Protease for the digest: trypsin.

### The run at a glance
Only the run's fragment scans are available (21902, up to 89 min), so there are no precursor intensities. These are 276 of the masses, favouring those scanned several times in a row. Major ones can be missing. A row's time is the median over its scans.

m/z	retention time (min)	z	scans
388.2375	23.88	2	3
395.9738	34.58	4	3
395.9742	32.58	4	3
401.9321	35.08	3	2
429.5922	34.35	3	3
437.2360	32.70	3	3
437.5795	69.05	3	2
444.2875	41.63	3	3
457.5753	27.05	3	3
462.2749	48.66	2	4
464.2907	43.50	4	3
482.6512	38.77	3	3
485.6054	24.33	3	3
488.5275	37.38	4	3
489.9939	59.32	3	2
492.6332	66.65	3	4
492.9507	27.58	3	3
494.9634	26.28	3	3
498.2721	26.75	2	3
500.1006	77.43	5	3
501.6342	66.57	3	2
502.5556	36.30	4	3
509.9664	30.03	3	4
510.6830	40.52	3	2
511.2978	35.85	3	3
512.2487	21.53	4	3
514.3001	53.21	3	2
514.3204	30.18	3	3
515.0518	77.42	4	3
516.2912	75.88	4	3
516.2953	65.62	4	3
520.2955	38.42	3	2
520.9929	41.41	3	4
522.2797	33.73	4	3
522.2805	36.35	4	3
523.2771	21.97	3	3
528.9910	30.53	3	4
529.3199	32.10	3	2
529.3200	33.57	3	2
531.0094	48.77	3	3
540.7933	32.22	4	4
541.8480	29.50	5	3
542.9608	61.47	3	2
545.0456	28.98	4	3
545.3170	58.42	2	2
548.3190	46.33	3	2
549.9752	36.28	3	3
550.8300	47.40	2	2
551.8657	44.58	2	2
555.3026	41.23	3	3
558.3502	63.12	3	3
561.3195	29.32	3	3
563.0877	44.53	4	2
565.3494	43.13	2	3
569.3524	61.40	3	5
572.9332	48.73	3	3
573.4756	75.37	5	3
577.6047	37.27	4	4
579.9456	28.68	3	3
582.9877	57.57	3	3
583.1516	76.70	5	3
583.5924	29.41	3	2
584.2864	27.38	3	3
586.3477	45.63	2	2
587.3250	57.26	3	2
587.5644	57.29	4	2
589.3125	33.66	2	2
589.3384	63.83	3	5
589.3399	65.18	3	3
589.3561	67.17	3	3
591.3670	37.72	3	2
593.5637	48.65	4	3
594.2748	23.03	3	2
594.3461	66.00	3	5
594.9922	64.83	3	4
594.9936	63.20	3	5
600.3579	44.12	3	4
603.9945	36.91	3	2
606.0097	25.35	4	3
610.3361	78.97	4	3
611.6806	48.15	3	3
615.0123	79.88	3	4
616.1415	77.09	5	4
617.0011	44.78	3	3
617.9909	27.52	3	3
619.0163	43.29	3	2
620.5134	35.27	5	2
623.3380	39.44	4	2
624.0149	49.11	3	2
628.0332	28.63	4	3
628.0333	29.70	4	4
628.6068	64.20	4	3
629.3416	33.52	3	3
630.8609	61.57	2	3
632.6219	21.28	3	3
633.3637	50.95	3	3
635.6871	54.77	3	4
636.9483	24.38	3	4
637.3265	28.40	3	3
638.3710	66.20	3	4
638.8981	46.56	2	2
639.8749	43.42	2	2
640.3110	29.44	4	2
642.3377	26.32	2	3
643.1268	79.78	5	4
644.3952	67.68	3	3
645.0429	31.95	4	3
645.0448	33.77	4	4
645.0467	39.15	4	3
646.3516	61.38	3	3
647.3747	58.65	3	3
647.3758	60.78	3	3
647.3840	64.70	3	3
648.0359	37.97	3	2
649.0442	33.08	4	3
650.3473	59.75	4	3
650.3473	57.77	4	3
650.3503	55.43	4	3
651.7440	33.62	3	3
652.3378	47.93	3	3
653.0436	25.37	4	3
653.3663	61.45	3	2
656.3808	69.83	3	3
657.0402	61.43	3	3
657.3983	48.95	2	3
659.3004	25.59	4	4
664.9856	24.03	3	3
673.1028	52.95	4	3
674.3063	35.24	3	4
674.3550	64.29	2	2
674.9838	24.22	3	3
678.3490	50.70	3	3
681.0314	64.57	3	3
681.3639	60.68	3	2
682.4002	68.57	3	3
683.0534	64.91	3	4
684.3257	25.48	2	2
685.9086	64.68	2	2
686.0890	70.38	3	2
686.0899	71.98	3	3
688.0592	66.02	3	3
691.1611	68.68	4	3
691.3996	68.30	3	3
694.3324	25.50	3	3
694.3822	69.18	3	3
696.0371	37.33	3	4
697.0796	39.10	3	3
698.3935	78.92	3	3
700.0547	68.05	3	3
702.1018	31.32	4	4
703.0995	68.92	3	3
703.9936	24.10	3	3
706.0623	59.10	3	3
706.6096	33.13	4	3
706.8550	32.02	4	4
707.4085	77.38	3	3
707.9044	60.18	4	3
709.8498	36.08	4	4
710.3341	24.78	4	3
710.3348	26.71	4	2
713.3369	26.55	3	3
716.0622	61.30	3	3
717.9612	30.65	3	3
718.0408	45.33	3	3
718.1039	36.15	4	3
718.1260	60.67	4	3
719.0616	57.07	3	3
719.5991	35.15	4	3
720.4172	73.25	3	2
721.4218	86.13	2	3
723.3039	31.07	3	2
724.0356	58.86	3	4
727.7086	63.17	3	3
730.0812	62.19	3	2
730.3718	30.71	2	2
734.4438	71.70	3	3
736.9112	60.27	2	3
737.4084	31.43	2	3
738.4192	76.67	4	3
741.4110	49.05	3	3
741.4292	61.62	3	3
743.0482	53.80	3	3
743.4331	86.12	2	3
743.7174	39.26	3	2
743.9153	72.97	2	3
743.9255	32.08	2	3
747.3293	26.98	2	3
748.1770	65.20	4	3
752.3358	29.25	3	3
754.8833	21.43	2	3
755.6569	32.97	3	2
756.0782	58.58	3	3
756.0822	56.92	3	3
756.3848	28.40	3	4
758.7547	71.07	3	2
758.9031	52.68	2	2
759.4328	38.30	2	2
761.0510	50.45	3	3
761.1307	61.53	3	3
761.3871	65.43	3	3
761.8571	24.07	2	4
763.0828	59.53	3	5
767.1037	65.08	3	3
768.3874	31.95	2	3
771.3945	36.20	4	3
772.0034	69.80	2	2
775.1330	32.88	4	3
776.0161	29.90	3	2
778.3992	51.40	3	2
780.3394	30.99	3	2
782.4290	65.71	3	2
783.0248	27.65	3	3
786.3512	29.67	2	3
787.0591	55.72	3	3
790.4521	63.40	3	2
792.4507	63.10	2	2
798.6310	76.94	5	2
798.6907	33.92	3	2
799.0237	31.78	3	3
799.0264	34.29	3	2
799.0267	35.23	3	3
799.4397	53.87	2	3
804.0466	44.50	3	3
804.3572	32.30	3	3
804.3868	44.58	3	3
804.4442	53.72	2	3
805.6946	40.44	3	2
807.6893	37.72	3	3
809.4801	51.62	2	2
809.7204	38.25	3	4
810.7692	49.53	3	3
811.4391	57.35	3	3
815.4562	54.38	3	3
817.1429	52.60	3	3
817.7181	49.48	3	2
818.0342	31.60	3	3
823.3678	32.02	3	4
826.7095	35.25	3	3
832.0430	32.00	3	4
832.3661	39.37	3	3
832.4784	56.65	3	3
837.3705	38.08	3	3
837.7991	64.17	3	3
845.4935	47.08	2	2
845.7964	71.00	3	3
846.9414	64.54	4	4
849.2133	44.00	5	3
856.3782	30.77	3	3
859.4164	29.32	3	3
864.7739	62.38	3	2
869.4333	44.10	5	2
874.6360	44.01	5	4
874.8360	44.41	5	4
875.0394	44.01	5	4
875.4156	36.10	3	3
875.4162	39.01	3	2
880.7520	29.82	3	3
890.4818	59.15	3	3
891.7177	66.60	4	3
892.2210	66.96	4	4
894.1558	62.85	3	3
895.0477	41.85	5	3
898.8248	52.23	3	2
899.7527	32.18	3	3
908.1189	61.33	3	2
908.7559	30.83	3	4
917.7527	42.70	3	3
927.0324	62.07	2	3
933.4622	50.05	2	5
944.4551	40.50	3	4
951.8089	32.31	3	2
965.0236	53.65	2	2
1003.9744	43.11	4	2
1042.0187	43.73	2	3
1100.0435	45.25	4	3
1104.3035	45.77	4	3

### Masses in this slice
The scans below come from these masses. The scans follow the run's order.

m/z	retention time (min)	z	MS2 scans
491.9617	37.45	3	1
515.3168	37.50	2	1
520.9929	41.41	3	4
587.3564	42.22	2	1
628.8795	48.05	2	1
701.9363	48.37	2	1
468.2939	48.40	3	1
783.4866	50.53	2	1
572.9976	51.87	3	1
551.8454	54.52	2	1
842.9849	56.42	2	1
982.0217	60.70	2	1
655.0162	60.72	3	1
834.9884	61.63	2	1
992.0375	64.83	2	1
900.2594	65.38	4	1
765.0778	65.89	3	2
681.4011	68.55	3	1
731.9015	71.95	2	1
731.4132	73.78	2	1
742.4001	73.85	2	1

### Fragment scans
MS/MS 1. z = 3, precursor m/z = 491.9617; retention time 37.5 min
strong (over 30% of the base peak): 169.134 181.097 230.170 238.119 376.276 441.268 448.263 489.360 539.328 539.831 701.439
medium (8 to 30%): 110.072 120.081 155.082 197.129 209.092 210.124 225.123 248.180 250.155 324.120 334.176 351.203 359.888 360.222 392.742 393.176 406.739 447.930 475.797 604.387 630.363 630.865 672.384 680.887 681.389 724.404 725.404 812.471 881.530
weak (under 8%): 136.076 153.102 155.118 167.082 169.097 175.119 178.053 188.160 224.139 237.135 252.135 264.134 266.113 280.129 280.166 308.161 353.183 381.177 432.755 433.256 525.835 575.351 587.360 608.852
Best hit: unassigned

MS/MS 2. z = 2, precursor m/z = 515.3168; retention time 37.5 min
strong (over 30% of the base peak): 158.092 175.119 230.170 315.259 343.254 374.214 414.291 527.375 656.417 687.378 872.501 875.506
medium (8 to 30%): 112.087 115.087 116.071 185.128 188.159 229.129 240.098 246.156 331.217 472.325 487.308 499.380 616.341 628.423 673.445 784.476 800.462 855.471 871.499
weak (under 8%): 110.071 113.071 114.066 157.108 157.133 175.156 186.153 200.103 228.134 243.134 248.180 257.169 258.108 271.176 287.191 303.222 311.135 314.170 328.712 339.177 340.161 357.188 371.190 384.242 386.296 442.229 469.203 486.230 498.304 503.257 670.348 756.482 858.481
Best hit: [TMT6plex]-IAIEQAR
How sure: secure
Interpreted peaks: y1 = 175.119; y2 = 246.156; y3 = 374.214; y4 = 503.257; y5 = 616.341; y6 = 687.378; b1 = 343.254; b2 = 414.291; b3 = 527.375; b4 = 656.417; b5 = 784.476; y1-H2O = 157.108; y1-NH3 = 158.092; y2-NH3 = 229.129; y3-NH3 = 357.188; y4-NH3 = 486.230; y6-NH3 = 670.348; a1 = 315.259; a2 = 386.296; a3 = 499.380; a4 = 628.423; a5 = 756.482; int(AI-CO) = 157.133; int(AI) = 185.128; int(QA) = 200.103; int(EQ-H2O) = 240.098; int(IE) = 243.134; int(EQ) = 258.108; int(AIE) = 314.170; int(IEQ) = 371.190; int(AIEQ) = 442.229; Imm-R-NH3 = 112.087; cleaved tag = 230.170

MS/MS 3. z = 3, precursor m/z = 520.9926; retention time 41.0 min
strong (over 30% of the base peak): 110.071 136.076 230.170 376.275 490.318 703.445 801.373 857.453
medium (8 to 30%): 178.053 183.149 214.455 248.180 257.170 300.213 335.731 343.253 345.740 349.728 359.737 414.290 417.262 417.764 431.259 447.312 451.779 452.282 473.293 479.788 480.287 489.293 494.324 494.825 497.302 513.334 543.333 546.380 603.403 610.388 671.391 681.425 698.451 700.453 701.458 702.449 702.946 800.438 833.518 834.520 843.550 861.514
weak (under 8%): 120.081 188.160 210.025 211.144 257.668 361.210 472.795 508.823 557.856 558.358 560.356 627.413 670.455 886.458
Best hit: [TMT6plex]-RQLAYPINK[TMT6plex]
How sure: secure
Interpreted peaks: y1 = 376.275; y2 = 490.318; y3 = 603.403; y4 = 700.453; b2(2+) = 257.668; b3 = 627.413; b4 = 698.451; b4(2+) = 349.728; b5 = 861.514; b5(2+) = 431.259; b6(2+) = 479.788; y2-NH3 = 473.293; b2-NH3 = 497.302; b3-NH3 = 610.388; b4-NH3 = 681.425; a4 = 670.455; a5 = 833.518; Imm-Y = 136.076; cleaved tag = 230.170

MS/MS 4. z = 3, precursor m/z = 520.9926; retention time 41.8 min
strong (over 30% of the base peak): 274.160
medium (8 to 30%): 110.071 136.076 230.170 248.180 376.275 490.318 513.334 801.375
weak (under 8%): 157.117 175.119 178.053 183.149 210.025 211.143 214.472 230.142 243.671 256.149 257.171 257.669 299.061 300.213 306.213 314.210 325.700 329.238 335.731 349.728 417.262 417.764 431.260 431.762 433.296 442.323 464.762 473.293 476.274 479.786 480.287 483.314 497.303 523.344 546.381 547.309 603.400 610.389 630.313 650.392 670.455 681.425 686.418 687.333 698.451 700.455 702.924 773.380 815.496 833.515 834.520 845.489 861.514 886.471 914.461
The same precursor as scan 3. The peaks in common include that scan's b4(2+), b5, b5(2+), b6(2+), y1, y2, y3 and y4.
Best hit: [TMT6plex]-RQLAYPINK[TMT6plex]
How sure: secure
Interpreted peaks: y1 = 376.275; y2 = 490.318; y3 = 603.400; y4 = 700.455; b2(2+) = 257.669; b3(2+) = 314.210; b4 = 698.451; b4(2+) = 349.728; b5 = 861.514; b5(2+) = 431.260; b6(2+) = 479.786; y2-NH3 = 473.293; b2-NH3 = 497.303; b3-NH3 = 610.389; b4-NH3 = 681.425; a4 = 670.455; a5 = 833.515; Imm-Y = 136.076; cleaved tag = 230.170

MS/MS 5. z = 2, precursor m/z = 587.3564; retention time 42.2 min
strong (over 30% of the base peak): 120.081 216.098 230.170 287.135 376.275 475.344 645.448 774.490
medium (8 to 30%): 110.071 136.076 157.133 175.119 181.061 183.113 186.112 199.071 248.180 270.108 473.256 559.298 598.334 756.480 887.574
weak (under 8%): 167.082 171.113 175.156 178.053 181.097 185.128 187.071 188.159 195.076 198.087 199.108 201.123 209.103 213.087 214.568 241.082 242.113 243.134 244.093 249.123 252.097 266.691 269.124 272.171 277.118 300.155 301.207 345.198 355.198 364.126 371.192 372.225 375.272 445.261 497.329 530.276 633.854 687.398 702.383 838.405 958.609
Best hit: SQAIEGLVK[TMT6plex]
How sure: secure
Interpreted peaks: y1 = 376.275; y2 = 475.344; y4 = 645.448; y5 = 774.490; y6 = 887.574; y7 = 958.609; b2 = 216.098; b3 = 287.135; y5-H2O = 756.480; b2-H2O = 198.087; b2-NH3 = 199.071; b3-H2O = 269.124; b3-NH3 = 270.108; int(AI-CO) = 157.133; int(GL) = 171.113; int(AI) = 185.128; int(EG) = 187.071; int(IE) = 243.134; int(IEG) = 300.155; int(AIEG) = 371.192; cleaved tag = 230.170

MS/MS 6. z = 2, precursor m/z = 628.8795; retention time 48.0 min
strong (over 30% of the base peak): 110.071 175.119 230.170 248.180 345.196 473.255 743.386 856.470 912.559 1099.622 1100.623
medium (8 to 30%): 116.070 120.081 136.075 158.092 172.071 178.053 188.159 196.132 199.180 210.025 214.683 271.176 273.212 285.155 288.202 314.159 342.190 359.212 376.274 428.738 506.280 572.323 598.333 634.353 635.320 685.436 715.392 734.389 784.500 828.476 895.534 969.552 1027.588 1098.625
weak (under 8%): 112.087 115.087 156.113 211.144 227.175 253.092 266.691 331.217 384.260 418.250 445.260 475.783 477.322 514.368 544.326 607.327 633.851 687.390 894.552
Best hit: [TMT6plex]-DQVGNILIR
How sure: secure
Interpreted peaks: y1 = 175.119; y2 = 288.202; y4 = 514.368; y6 = 685.436; y7 = 784.500; y8 = 912.559; b1 = 345.196; b2 = 473.255; b3 = 572.323; b5 = 743.386; b6 = 856.470; b7 = 969.552; y1-NH3 = 158.092; y2-NH3 = 271.176; y3-NH3 = 384.260; y8-NH3 = 895.534; a2 = 445.260; a3 = 544.326; a5 = 715.392; a6 = 828.476; int(GN) = 172.071; int(IL-CO) = 199.180; int(IL) = 227.175; int(QVG) = 285.155; Imm-R-NH3 = 112.087; cleaved tag = 230.170

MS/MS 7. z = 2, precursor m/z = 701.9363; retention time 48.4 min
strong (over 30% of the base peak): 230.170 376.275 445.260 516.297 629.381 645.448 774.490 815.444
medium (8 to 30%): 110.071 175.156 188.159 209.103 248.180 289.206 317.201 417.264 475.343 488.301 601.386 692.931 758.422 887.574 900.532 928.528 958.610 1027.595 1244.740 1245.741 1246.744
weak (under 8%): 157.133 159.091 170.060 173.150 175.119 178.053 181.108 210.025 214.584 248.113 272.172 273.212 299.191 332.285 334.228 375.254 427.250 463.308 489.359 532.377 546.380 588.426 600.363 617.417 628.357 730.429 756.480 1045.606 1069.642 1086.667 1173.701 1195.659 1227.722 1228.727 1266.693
Against scan 5, this peptide measures about 229.16 Da heavier. The peaks in common include scan 5's y1, y2, y4, y5, y6 and y7. Shifted by that mass: that scan's b2 to 445.260, b3 to 516.297.
Best hit: [TMT6plex]-SQAIEGLVK[TMT6plex]
How sure: secure
Interpreted peaks: y1 = 376.275; y2 = 475.343; y3 = 588.426; y4 = 645.448; y5 = 774.490; y6 = 887.574; y7 = 958.610; y8 = 1086.667; b1 = 317.201; b2 = 445.260; b3 = 516.297; b4 = 629.381; b5 = 758.422; b6 = 815.444; b7 = 928.528; b8 = 1027.595; y5-H2O = 756.480; y8-NH3 = 1069.642; b2-H2O = 427.250; a1 = 289.206; a2 = 417.264; a3 = 488.301; a4 = 601.386; a5 = 730.429; a7 = 900.532; precursor-H2O(2+) = 692.931; cleaved tag = 230.170

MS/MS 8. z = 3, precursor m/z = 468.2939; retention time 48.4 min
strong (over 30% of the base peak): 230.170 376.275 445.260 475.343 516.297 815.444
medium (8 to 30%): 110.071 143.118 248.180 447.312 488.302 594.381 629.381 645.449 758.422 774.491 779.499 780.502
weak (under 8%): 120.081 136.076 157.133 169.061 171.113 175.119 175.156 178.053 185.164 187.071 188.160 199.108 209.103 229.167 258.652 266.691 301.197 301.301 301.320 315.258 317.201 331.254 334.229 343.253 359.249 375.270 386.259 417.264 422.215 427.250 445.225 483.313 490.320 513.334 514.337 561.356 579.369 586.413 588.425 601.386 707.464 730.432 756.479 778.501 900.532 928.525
Same neutral mass as scan 7, at another charge and at about the same time. Recurring here: that scan's b5, b6, b7, y1, y2, y3, y4 and y5.
Best hit: [TMT6plex]-SQAIEGLVK[TMT6plex]
How sure: secure
Interpreted peaks: y1 = 376.275; y2 = 475.343; y3 = 588.425; y4 = 645.449; y5 = 774.491; b1 = 317.201; b2 = 445.260; b3 = 516.297; b4 = 629.381; b5 = 758.422; b6 = 815.444; b7 = 928.525; y1-NH3 = 359.249; y5-H2O = 756.479; b2-H2O = 427.250; a2 = 417.264; a3 = 488.302; a4 = 601.386; a5 = 730.432; a7 = 900.532; int(GL-CO) = 143.118; int(EG-H2O) = 169.061; int(GL) = 171.113; int(EG) = 187.071; cleaved tag = 230.170

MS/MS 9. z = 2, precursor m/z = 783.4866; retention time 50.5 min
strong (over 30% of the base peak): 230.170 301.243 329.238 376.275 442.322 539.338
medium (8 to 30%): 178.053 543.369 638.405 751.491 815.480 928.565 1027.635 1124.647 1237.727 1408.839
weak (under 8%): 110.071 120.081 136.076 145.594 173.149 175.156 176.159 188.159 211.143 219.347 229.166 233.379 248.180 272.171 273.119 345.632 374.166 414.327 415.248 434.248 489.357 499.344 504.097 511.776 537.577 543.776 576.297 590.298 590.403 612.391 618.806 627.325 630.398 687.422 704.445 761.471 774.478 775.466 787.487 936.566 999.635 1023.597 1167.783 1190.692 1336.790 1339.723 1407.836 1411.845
Best hit: [TMT6plex]-VITSGQLVYK[TMT6plex]
How sure: secure
Interpreted peaks: y1 = 376.275; y2 = 539.338; y3 = 638.405; y4 = 751.491; y6 = 936.566; y7 = 1023.597; y8 = 1124.647; y9 = 1237.727; b1 = 329.238; b2 = 442.322; b3 = 543.369; b4 = 630.398; b5 = 687.422; b6 = 815.480; b7 = 928.565; b8 = 1027.635; b9 = 1190.692; b4-H2O = 612.391; a1 = 301.243; a2 = 414.327; a6 = 787.487; a8 = 999.635; precursor-H2O(2+) = 774.478; int(SGQ) = 273.119; int(TSGQ) = 374.166; Imm-Y = 136.076; cleaved tag = 230.170

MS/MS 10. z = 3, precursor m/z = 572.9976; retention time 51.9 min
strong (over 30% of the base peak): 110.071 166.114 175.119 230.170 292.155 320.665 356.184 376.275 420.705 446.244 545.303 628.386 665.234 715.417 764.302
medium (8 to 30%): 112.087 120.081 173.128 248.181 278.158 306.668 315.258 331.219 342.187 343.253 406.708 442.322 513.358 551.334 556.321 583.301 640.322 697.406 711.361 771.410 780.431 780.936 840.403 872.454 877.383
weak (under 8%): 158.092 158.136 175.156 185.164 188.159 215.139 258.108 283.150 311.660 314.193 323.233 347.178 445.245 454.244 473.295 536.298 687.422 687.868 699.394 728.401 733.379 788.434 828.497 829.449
Best hit: [TMT6plex]-LVADSITSQLERR
How sure: secure
Interpreted peaks: y1 = 175.119; y2 = 331.219; y2(2+) = 166.114; y6 = 788.434; y7(2+) = 445.245; y9(2+) = 545.303; y12(2+) = 687.868; b1 = 343.253; b2 = 442.322; b3 = 513.358; b4 = 628.386; b5 = 715.417; b6 = 828.497; y1-NH3 = 158.092; y2-NH3 = 314.193; y4-NH3 = 556.321; y6-NH3 = 771.410; y7-NH3 = 872.454; y9-H2O(2+) = 536.298; b5-H2O = 697.406; a1 = 315.258; a5 = 687.422; Imm-R-NH3 = 112.087; cleaved tag = 230.170

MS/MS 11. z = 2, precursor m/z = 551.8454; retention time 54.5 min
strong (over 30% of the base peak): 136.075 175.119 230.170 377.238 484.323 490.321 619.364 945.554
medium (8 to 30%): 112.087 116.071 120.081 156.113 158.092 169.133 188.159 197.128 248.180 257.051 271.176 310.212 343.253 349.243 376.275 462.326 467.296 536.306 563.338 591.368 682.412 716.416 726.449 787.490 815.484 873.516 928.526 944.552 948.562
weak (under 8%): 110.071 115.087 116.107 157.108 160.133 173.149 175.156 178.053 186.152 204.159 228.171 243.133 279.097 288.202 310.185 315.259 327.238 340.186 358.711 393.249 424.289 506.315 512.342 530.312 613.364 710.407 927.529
Best hit: [TMT6plex]-FIEPVLR
How sure: secure
Interpreted peaks: y1 = 175.119; y2 = 288.202; y4 = 484.323; y5 = 613.364; y6 = 726.449; b1 = 377.238; b2 = 490.321; b3 = 619.364; b4 = 716.416; b5 = 815.484; y1-H2O = 157.108; y1-NH3 = 158.092; y2-NH3 = 271.176; y4-NH3 = 467.296; a1 = 349.243; a2 = 462.326; a3 = 591.368; a5 = 787.490; int(PV-CO) = 169.133; int(PV) = 197.128; int(IE) = 243.133; int(PVL) = 310.212; int(IEP) = 340.186; Imm-R-NH3 = 112.087; Imm-F = 120.081; cleaved tag = 230.170

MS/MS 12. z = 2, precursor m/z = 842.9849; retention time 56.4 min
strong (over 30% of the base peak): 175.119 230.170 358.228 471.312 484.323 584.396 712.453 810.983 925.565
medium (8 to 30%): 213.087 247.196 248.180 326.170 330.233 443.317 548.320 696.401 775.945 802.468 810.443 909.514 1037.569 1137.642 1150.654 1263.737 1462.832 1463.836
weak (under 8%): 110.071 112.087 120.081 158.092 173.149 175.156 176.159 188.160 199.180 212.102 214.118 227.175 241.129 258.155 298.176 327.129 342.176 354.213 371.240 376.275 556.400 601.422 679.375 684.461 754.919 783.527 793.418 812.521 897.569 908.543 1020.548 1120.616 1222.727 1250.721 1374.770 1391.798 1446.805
Best hit: [TMT6plex]-QLIQVNPDILM[Oxidation]R
How sure: secure
Interpreted peaks: y1 = 175.119; y4 = 548.320; b1 = 358.228; b2 = 471.312; b3 = 584.396; b4 = 712.453; b6 = 925.565; b8 = 1137.642; b9 = 1250.721; y1-NH3 = 158.092; y2-CH4SO = 258.155; y3-CH4SO = 371.240; y4-CH4SO = 484.323; y6-CH4SO = 696.401; y7-CH4SO = 810.443; y8-CH4SO = 909.514; y9-CH4SO = 1037.569; y10-CH4SO = 1150.654; y11-CH4SO = 1263.737; b6-NH3 = 908.543; b8-NH3 = 1120.616; a1 = 330.233; a2 = 443.317; a3 = 556.400; a4 = 684.461; a6 = 897.569; a9 = 1222.727; precursor-CH4SO(2+) = 810.983; int(LI-CO) = 199.180; int(NP) = 212.102; int(PD) = 213.087; int(VN) = 214.118; int(LI) = 227.175; int(PDI) = 326.170; int(NPD) = 327.129; int(QVN) = 342.176; Imm-R-NH3 = 112.087; cleaved tag = 230.170

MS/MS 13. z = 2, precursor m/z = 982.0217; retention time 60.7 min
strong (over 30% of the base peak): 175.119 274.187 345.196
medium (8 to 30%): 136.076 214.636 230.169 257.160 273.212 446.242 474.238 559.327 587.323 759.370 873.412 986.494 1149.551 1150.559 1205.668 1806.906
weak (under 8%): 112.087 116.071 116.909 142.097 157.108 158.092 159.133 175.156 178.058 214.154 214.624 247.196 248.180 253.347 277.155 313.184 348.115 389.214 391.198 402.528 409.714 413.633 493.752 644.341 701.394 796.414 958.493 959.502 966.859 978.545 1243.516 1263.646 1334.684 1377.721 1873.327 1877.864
Best hit: [TMT6plex]-DELGDNLYIAQLDVR
How sure: secure
Interpreted peaks: y1 = 175.119; y2 = 274.187; y3 = 389.214; y6 = 701.394; b1 = 345.196; b2 = 474.238; b3 = 587.323; b4 = 644.341; b5 = 759.370; b6 = 873.412; b7 = 986.494; b8 = 1149.551; y1-H2O = 157.108; y1-NH3 = 158.092; y2-NH3 = 257.160; a2 = 446.242; a3 = 559.327; int(LY) = 277.155; int(IAQ) = 313.184; int(NLY) = 391.198; Imm-R-NH3 = 112.087; Imm-Y = 136.076; cleaved tag = 230.169; b8 M+1 = 1150.559

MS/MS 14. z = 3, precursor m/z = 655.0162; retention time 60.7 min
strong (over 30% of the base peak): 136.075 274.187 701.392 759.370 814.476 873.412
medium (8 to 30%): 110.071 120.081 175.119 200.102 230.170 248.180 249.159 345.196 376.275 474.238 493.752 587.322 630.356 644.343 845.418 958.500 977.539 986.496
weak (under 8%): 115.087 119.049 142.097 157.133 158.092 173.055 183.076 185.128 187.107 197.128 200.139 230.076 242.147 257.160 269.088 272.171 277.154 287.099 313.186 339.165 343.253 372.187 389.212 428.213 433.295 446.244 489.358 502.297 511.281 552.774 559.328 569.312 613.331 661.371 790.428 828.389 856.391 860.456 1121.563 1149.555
The same neutral mass as scan 13, in a different charge state and at about the same time. The peaks in common include scan 13's b5, b6, b7, b8, y1, y2, y3 and y6.
Best hit: [TMT6plex]-DELGDNLYIAQLDVR
How sure: secure
Interpreted peaks: y1 = 175.119; y2 = 274.187; y3 = 389.212; y4 = 502.297; y5 = 630.356; y6 = 701.392; y7 = 814.476; y8 = 977.539; b1 = 345.196; b2 = 474.238; b3 = 587.322; b4 = 644.343; b5 = 759.370; b6 = 873.412; b7 = 986.496; b8 = 1149.555; y1-NH3 = 158.092; y2-NH3 = 257.160; y3-NH3 = 372.187; y5-NH3 = 613.331; b3-H2O = 569.312; b6-NH3 = 856.391; a2 = 446.244; a3 = 559.328; a6 = 845.418; a7 = 958.500; a8 = 1121.563; int(IA-CO) = 157.133; int(GD) = 173.055; int(IA) = 185.128; int(AQ) = 200.102; int(DN) = 230.076; int(QL) = 242.147; int(LY-CO) = 249.159; int(LY) = 277.154; int(GDN) = 287.099; int(IAQ) = 313.186; int(AQLD) = 428.213; Imm-Y = 136.075; cleaved tag = 230.170

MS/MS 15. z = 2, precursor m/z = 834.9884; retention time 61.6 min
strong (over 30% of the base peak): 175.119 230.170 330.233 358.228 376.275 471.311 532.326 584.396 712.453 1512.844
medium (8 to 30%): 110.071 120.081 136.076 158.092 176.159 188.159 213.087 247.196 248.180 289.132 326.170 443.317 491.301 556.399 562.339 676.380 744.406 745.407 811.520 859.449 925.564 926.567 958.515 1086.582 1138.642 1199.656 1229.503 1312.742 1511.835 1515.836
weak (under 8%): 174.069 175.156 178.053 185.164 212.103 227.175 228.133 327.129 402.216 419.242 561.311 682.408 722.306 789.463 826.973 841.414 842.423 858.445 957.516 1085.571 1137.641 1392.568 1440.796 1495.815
Relative to scan 12, the neutral mass is about 15.99 Da lighter. Recurring here: scan 12's b1, b2, b3, b4, b6, b8 and y1. Shifted by that mass: scan 12's y4 to 532.326.
Best hit: [TMT6plex]-QLIQVNPDILMR
How sure: secure
Interpreted peaks: y1 = 175.119; y3 = 419.242; y4 = 532.326; y6 = 744.406; y7 = 858.445; y8 = 957.516; y9 = 1085.571; b1 = 358.228; b2 = 471.311; b3 = 584.396; b4 = 712.453; b5 = 811.520; b6 = 925.564; b8 = 1137.641; y1-NH3 = 158.092; y2-NH3 = 289.132; y3-NH3 = 402.216; y7-NH3 = 841.414; a1 = 330.233; a2 = 443.317; a3 = 556.399; int(NP) = 212.103; int(PD) = 213.087; int(LI) = 227.175; int(QV) = 228.133; int(PDI) = 326.170; int(NPD) = 327.129; cleaved tag = 230.170; y7-NH3 M+1 = 842.423

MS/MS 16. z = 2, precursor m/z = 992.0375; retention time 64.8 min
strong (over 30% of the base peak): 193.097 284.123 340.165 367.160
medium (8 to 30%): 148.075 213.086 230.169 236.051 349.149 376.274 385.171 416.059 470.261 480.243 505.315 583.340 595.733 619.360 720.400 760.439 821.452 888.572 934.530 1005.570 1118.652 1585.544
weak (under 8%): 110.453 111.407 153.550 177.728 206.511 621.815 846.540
Best hit: unknown

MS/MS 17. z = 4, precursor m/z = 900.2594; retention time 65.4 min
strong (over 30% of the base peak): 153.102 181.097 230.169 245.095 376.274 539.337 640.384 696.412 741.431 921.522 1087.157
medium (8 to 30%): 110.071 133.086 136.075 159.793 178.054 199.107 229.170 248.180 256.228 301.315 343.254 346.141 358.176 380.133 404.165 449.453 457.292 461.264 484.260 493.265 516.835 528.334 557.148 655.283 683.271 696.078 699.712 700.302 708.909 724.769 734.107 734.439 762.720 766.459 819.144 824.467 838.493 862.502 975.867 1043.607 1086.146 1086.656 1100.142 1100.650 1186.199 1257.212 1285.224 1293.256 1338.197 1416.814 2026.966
Best hit: [TMT6plex]-INAFK[TMT6plex]PTADRPFVLGLPTGGTPM[Oxidation]TTYK[TMT6plex] at M+1
How sure: probable
Interpreted peaks: y1 = 376.274; y2 = 539.337; y3 = 640.384; y4 = 741.431; y6(2+) = 493.265; b1 = 343.254; b2 = 457.292; b3 = 528.334; b5(2+) = 516.835; b9 = 1416.814; b9(2+) = 708.909; b15(2+) = 1043.607; b15(3+) = 696.078; b16(2+) = 1100.142; y5-CH4SO = 824.467; y6-CH4SO = 921.522; y6-CH4SO(2+) = 461.264; y6-H2O(2+) = 484.260; int(TPM[Oxidation]) = 346.141; Imm-Y = 136.075; cleaved tag = 230.169; b15(3+) M+1 = 696.412; b16(2+) M+1 = 1100.650

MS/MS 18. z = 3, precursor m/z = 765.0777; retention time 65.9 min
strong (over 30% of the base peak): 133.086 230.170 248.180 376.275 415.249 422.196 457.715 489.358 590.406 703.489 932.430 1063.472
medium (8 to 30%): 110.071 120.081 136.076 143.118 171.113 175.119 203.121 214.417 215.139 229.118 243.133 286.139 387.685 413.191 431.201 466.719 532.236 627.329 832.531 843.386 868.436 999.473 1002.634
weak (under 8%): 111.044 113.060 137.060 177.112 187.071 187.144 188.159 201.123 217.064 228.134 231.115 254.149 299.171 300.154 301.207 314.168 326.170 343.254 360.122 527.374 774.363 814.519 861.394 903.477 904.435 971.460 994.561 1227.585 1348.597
Best hit: [TMT6plex]-ANPDM[Oxidation]SAMVEGIELTLK[TMT6plex]
How sure: secure
Interpreted peaks: y1 = 376.275; y2 = 489.358; y3 = 590.406; y4 = 703.489; y5 = 832.531; y7 = 1002.634; b1 = 301.207; b2 = 415.249; b4 = 627.329; b5 = 774.363; b6 = 861.394; b7 = 932.430; b8 = 1063.472; b11 = 1348.597; y5-H2O = 814.519; b6-H2O = 843.386; b7-CH4SO = 868.436; b8-CH4SO = 999.473; b10-CH4SO = 1227.585; a7 = 904.435; int(GI-CO) = 143.118; int(GI) = 171.113; int(EG) = 187.071; int(LT-CO) = 187.144; int(VE-CO) = 201.123; int(MV-CO) = 203.121; int(LT) = 215.139; int(VE) = 229.118; int(MV) = 231.115; int(IE) = 243.133; int(VEG) = 286.139; int(EGI) = 300.154; int(PDM[Oxidation]) = 360.122; cleaved tag = 230.170

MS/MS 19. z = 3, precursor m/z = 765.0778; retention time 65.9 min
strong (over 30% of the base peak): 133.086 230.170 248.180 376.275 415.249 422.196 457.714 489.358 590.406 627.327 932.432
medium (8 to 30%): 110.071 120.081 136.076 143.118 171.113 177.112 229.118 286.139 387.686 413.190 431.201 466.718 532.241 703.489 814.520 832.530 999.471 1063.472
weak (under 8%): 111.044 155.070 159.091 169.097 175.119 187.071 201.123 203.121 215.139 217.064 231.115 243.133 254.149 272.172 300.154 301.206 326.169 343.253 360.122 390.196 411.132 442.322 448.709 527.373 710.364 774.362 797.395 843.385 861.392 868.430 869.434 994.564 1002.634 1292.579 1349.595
The same precursor as scan 18 and at about the same time. Shared peaks include that scan's b7, b8, y1, y2, y3, y4, y5 and y7.
Best hit: [TMT6plex]-ANPDM[Oxidation]SAMVEGIELTLK[TMT6plex]
How sure: secure
Interpreted peaks: y1 = 376.275; y2 = 489.358; y3 = 590.406; y4 = 703.489; y5 = 832.530; y7 = 1002.634; b1 = 301.206; b2 = 415.249; b4 = 627.327; b5 = 774.362; b6 = 861.392; b7 = 932.432; b8 = 1063.472; y5-H2O = 814.520; b5-CH4SO = 710.364; b6-CH4SO = 797.395; b6-H2O = 843.385; b7-CH4SO = 868.430; b8-CH4SO = 999.471; int(GI-CO) = 143.118; int(GI) = 171.113; int(EG) = 187.071; int(VE-CO) = 201.123; int(MV-CO) = 203.121; int(LT) = 215.139; int(VE) = 229.118; int(MV) = 231.115; int(IE) = 243.133; int(VEG) = 286.139; int(EGI) = 300.154; int(PDM[Oxidation]) = 360.122; cleaved tag = 230.170

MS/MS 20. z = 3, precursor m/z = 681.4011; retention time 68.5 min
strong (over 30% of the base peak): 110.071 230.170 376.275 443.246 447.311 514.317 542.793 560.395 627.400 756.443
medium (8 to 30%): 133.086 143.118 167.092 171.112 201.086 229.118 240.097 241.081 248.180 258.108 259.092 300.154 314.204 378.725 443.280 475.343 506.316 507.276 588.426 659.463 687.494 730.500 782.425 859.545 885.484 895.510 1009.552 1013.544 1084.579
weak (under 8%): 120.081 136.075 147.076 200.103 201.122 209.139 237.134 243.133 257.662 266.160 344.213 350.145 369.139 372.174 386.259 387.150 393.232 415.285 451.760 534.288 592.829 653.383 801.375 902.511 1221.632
Best hit: [TMT6plex]-NVALEEQAVEAVLAK[TMT6plex]
How sure: secure
Interpreted peaks: y1 = 376.275; y2 = 447.311; y3 = 560.395; y4 = 659.463; y5 = 730.500; y6 = 859.545; b1 = 344.213; b2 = 443.280; b3 = 514.317; b4 = 627.400; b5 = 756.443; b6 = 885.484; b7 = 1013.544; b8 = 1084.579; a2 = 415.285; int(VA-CO) = 143.118; int(VA) = 171.112; int(QA) = 200.103; int(EA) = 201.086; int(VE-CO) = 201.122; int(VE) = 229.118; int(EQ-H2O) = 240.097; int(EE-H2O) = 241.081; int(LE) = 243.133; int(EQ) = 258.108; int(EE) = 259.092; int(AVE) = 300.154; int(EEQ-H2O) = 369.139; int(LEE) = 372.174; int(EEQ) = 387.150; cleaved tag = 230.170
Further peaks fit a co-eluting peptide: [TMT6plex]-YIFELNPDHVLVK[TMT6plex], charge 3, m/z 682.40; its peaks: y2 = 475.343; b2 = 506.316; y3 = 588.426; b3 = 653.383; y4 = 687.494; b4 = 782.425; b5 = 895.510; b6 = 1009.552; b8 = 1221.632

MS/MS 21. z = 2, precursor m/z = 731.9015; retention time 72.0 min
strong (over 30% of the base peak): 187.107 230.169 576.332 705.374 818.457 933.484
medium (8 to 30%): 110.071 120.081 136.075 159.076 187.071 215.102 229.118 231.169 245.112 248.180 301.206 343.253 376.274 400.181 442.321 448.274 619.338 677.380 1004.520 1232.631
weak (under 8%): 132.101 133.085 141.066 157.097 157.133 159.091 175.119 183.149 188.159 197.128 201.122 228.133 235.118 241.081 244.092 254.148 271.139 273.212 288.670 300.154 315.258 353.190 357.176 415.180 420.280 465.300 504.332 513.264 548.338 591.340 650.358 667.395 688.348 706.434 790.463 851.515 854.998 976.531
Best hit: [TMT6plex]-AFQELN[Deamidated]AIDVL
How sure: secure
Interpreted peaks: y1 = 132.101; y2 = 231.169; b1 = 301.206; b2 = 448.274; b3 = 576.332; b4 = 705.374; b5 = 818.457; b6 = 933.484; b7 = 1004.520; b9 = 1232.631; b4-NH3 = 688.348; a1 = 273.212; a2 = 420.280; a3 = 548.338; a4 = 677.380; a5 = 790.463; a7 = 976.531; int(N[Deamidated]A-CO) = 159.076; int(N[Deamidated]A) = 187.071; int(DV-CO) = 187.107; int(LN[Deamidated]-CO) = 201.122; int(DV) = 215.102; int(LN[Deamidated]) = 229.118; int(LN[Deamidated]A) = 300.154; int(N[Deamidated]AID) = 415.180; Imm-F = 120.081; cleaved tag = 230.169

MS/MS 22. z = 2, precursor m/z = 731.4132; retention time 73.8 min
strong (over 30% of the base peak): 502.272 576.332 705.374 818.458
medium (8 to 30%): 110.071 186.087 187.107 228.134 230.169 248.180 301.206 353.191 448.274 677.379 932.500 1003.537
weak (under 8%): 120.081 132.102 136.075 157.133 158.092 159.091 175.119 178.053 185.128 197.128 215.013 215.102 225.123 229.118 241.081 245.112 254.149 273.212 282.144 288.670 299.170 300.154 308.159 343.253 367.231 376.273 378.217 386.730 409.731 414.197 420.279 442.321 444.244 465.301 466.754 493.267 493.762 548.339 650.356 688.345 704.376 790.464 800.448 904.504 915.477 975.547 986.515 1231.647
Relative to scan 21, the neutral mass is about 0.98 Da lighter. The peaks in common include scan 21's b1, b2, b3, b4, b5 and y1. Shifted by that mass: scan 21's b6 to 932.500, b7 to 1003.537, b9 to 1231.647.
Best hit: [TMT6plex]-AFQELNAIDVL
How sure: secure
Interpreted peaks: y1 = 132.102; b1 = 301.206; b2 = 448.274; b3 = 576.332; b4 = 705.374; b5 = 818.458; b6 = 932.500; b7 = 1003.537; b9 = 1231.647; b4-NH3 = 688.345; b5-H2O = 800.448; b6-NH3 = 915.477; b7-NH3 = 986.515; a1 = 273.212; a2 = 420.279; a3 = 548.339; a4 = 677.379; a5 = 790.464; a6 = 904.504; a7 = 975.547; int(AI-CO) = 157.133; int(NA-CO) = 158.092; int(AI) = 185.128; int(NA) = 186.087; int(DV-CO) = 187.107; int(DV) = 215.102; int(LN) = 228.134; int(ID) = 229.118; int(LNA) = 299.170; int(AID) = 300.154; int(NAID) = 414.197; Imm-F = 120.081; cleaved tag = 230.169

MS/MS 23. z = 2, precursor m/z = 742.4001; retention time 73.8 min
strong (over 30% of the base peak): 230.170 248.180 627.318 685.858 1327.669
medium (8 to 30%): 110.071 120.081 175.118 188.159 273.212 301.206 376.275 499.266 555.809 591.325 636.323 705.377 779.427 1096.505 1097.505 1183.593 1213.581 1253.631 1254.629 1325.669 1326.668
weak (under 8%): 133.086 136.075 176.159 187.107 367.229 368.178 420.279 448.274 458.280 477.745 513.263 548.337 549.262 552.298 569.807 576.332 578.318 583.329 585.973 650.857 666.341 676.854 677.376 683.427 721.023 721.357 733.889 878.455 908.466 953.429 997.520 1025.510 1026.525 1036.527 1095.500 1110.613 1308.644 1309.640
Against scan 22, the neutral mass is about 21.97 Da heavier. The peaks in common include that scan's b1, b2, b3 and b4. Shifted by that mass: scan 22's b9 to 1253.631.
Best hit: [TMT6plex]-AFQELNAIDVL with a sodium ion in place of a proton (+21.982 Da) (unlocalised)
How sure: probable
Interpreted peaks: y3 = 368.178; y5 = 552.298; y6 = 666.341; y7 = 779.427; y8 = 908.466; y9 = 1036.527; y10 = 1183.593; b1 = 301.206; b2 = 448.274; b3 = 576.332; b4 = 705.377; b9 = 1253.631; a1 = 273.212; a2 = 420.279; a3 = 548.337; a4 = 677.376; precursor-NH3(2+) = 733.889; Imm-F = 120.081; cleaved tag = 230.170; b9 M+1 = 1254.629

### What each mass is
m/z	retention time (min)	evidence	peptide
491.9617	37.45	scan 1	unknown
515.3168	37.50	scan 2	[TMT6plex]-IAIEQAR
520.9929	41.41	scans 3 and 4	[TMT6plex]-RQLAYPINK[TMT6plex]
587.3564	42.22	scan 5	SQAIEGLVK[TMT6plex]
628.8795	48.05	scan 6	[TMT6plex]-DQVGNILIR
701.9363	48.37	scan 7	[TMT6plex]-SQAIEGLVK[TMT6plex]
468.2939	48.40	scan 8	[TMT6plex]-SQAIEGLVK[TMT6plex]
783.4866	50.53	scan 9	[TMT6plex]-VITSGQLVYK[TMT6plex]
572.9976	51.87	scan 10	[TMT6plex]-LVADSITSQLERR
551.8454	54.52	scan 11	[TMT6plex]-FIEPVLR
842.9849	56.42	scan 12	[TMT6plex]-QLIQVNPDILM[Oxidation]R
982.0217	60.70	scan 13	[TMT6plex]-DELGDNLYIAQLDVR
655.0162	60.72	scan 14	[TMT6plex]-DELGDNLYIAQLDVR
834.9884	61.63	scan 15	[TMT6plex]-QLIQVNPDILMR
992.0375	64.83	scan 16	unknown
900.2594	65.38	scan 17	[TMT6plex]-INAFK[TMT6plex]PTADRPFVLGLPTGGTPM[Oxidation]TTYK[TMT6plex] at M+1
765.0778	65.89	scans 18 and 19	[TMT6plex]-ANPDM[Oxidation]SAMVEGIELTLK[TMT6plex]
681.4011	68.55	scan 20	[TMT6plex]-NVALEEQAVEAVLAK[TMT6plex]
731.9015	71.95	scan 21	[TMT6plex]-AFQELN[Deamidated]AIDVL
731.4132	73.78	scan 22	[TMT6plex]-AFQELNAIDVL
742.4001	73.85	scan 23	[TMT6plex]-AFQELNAIDVL, carrying a sodium ion in place of a proton (+21.982 Da) at an undetermined site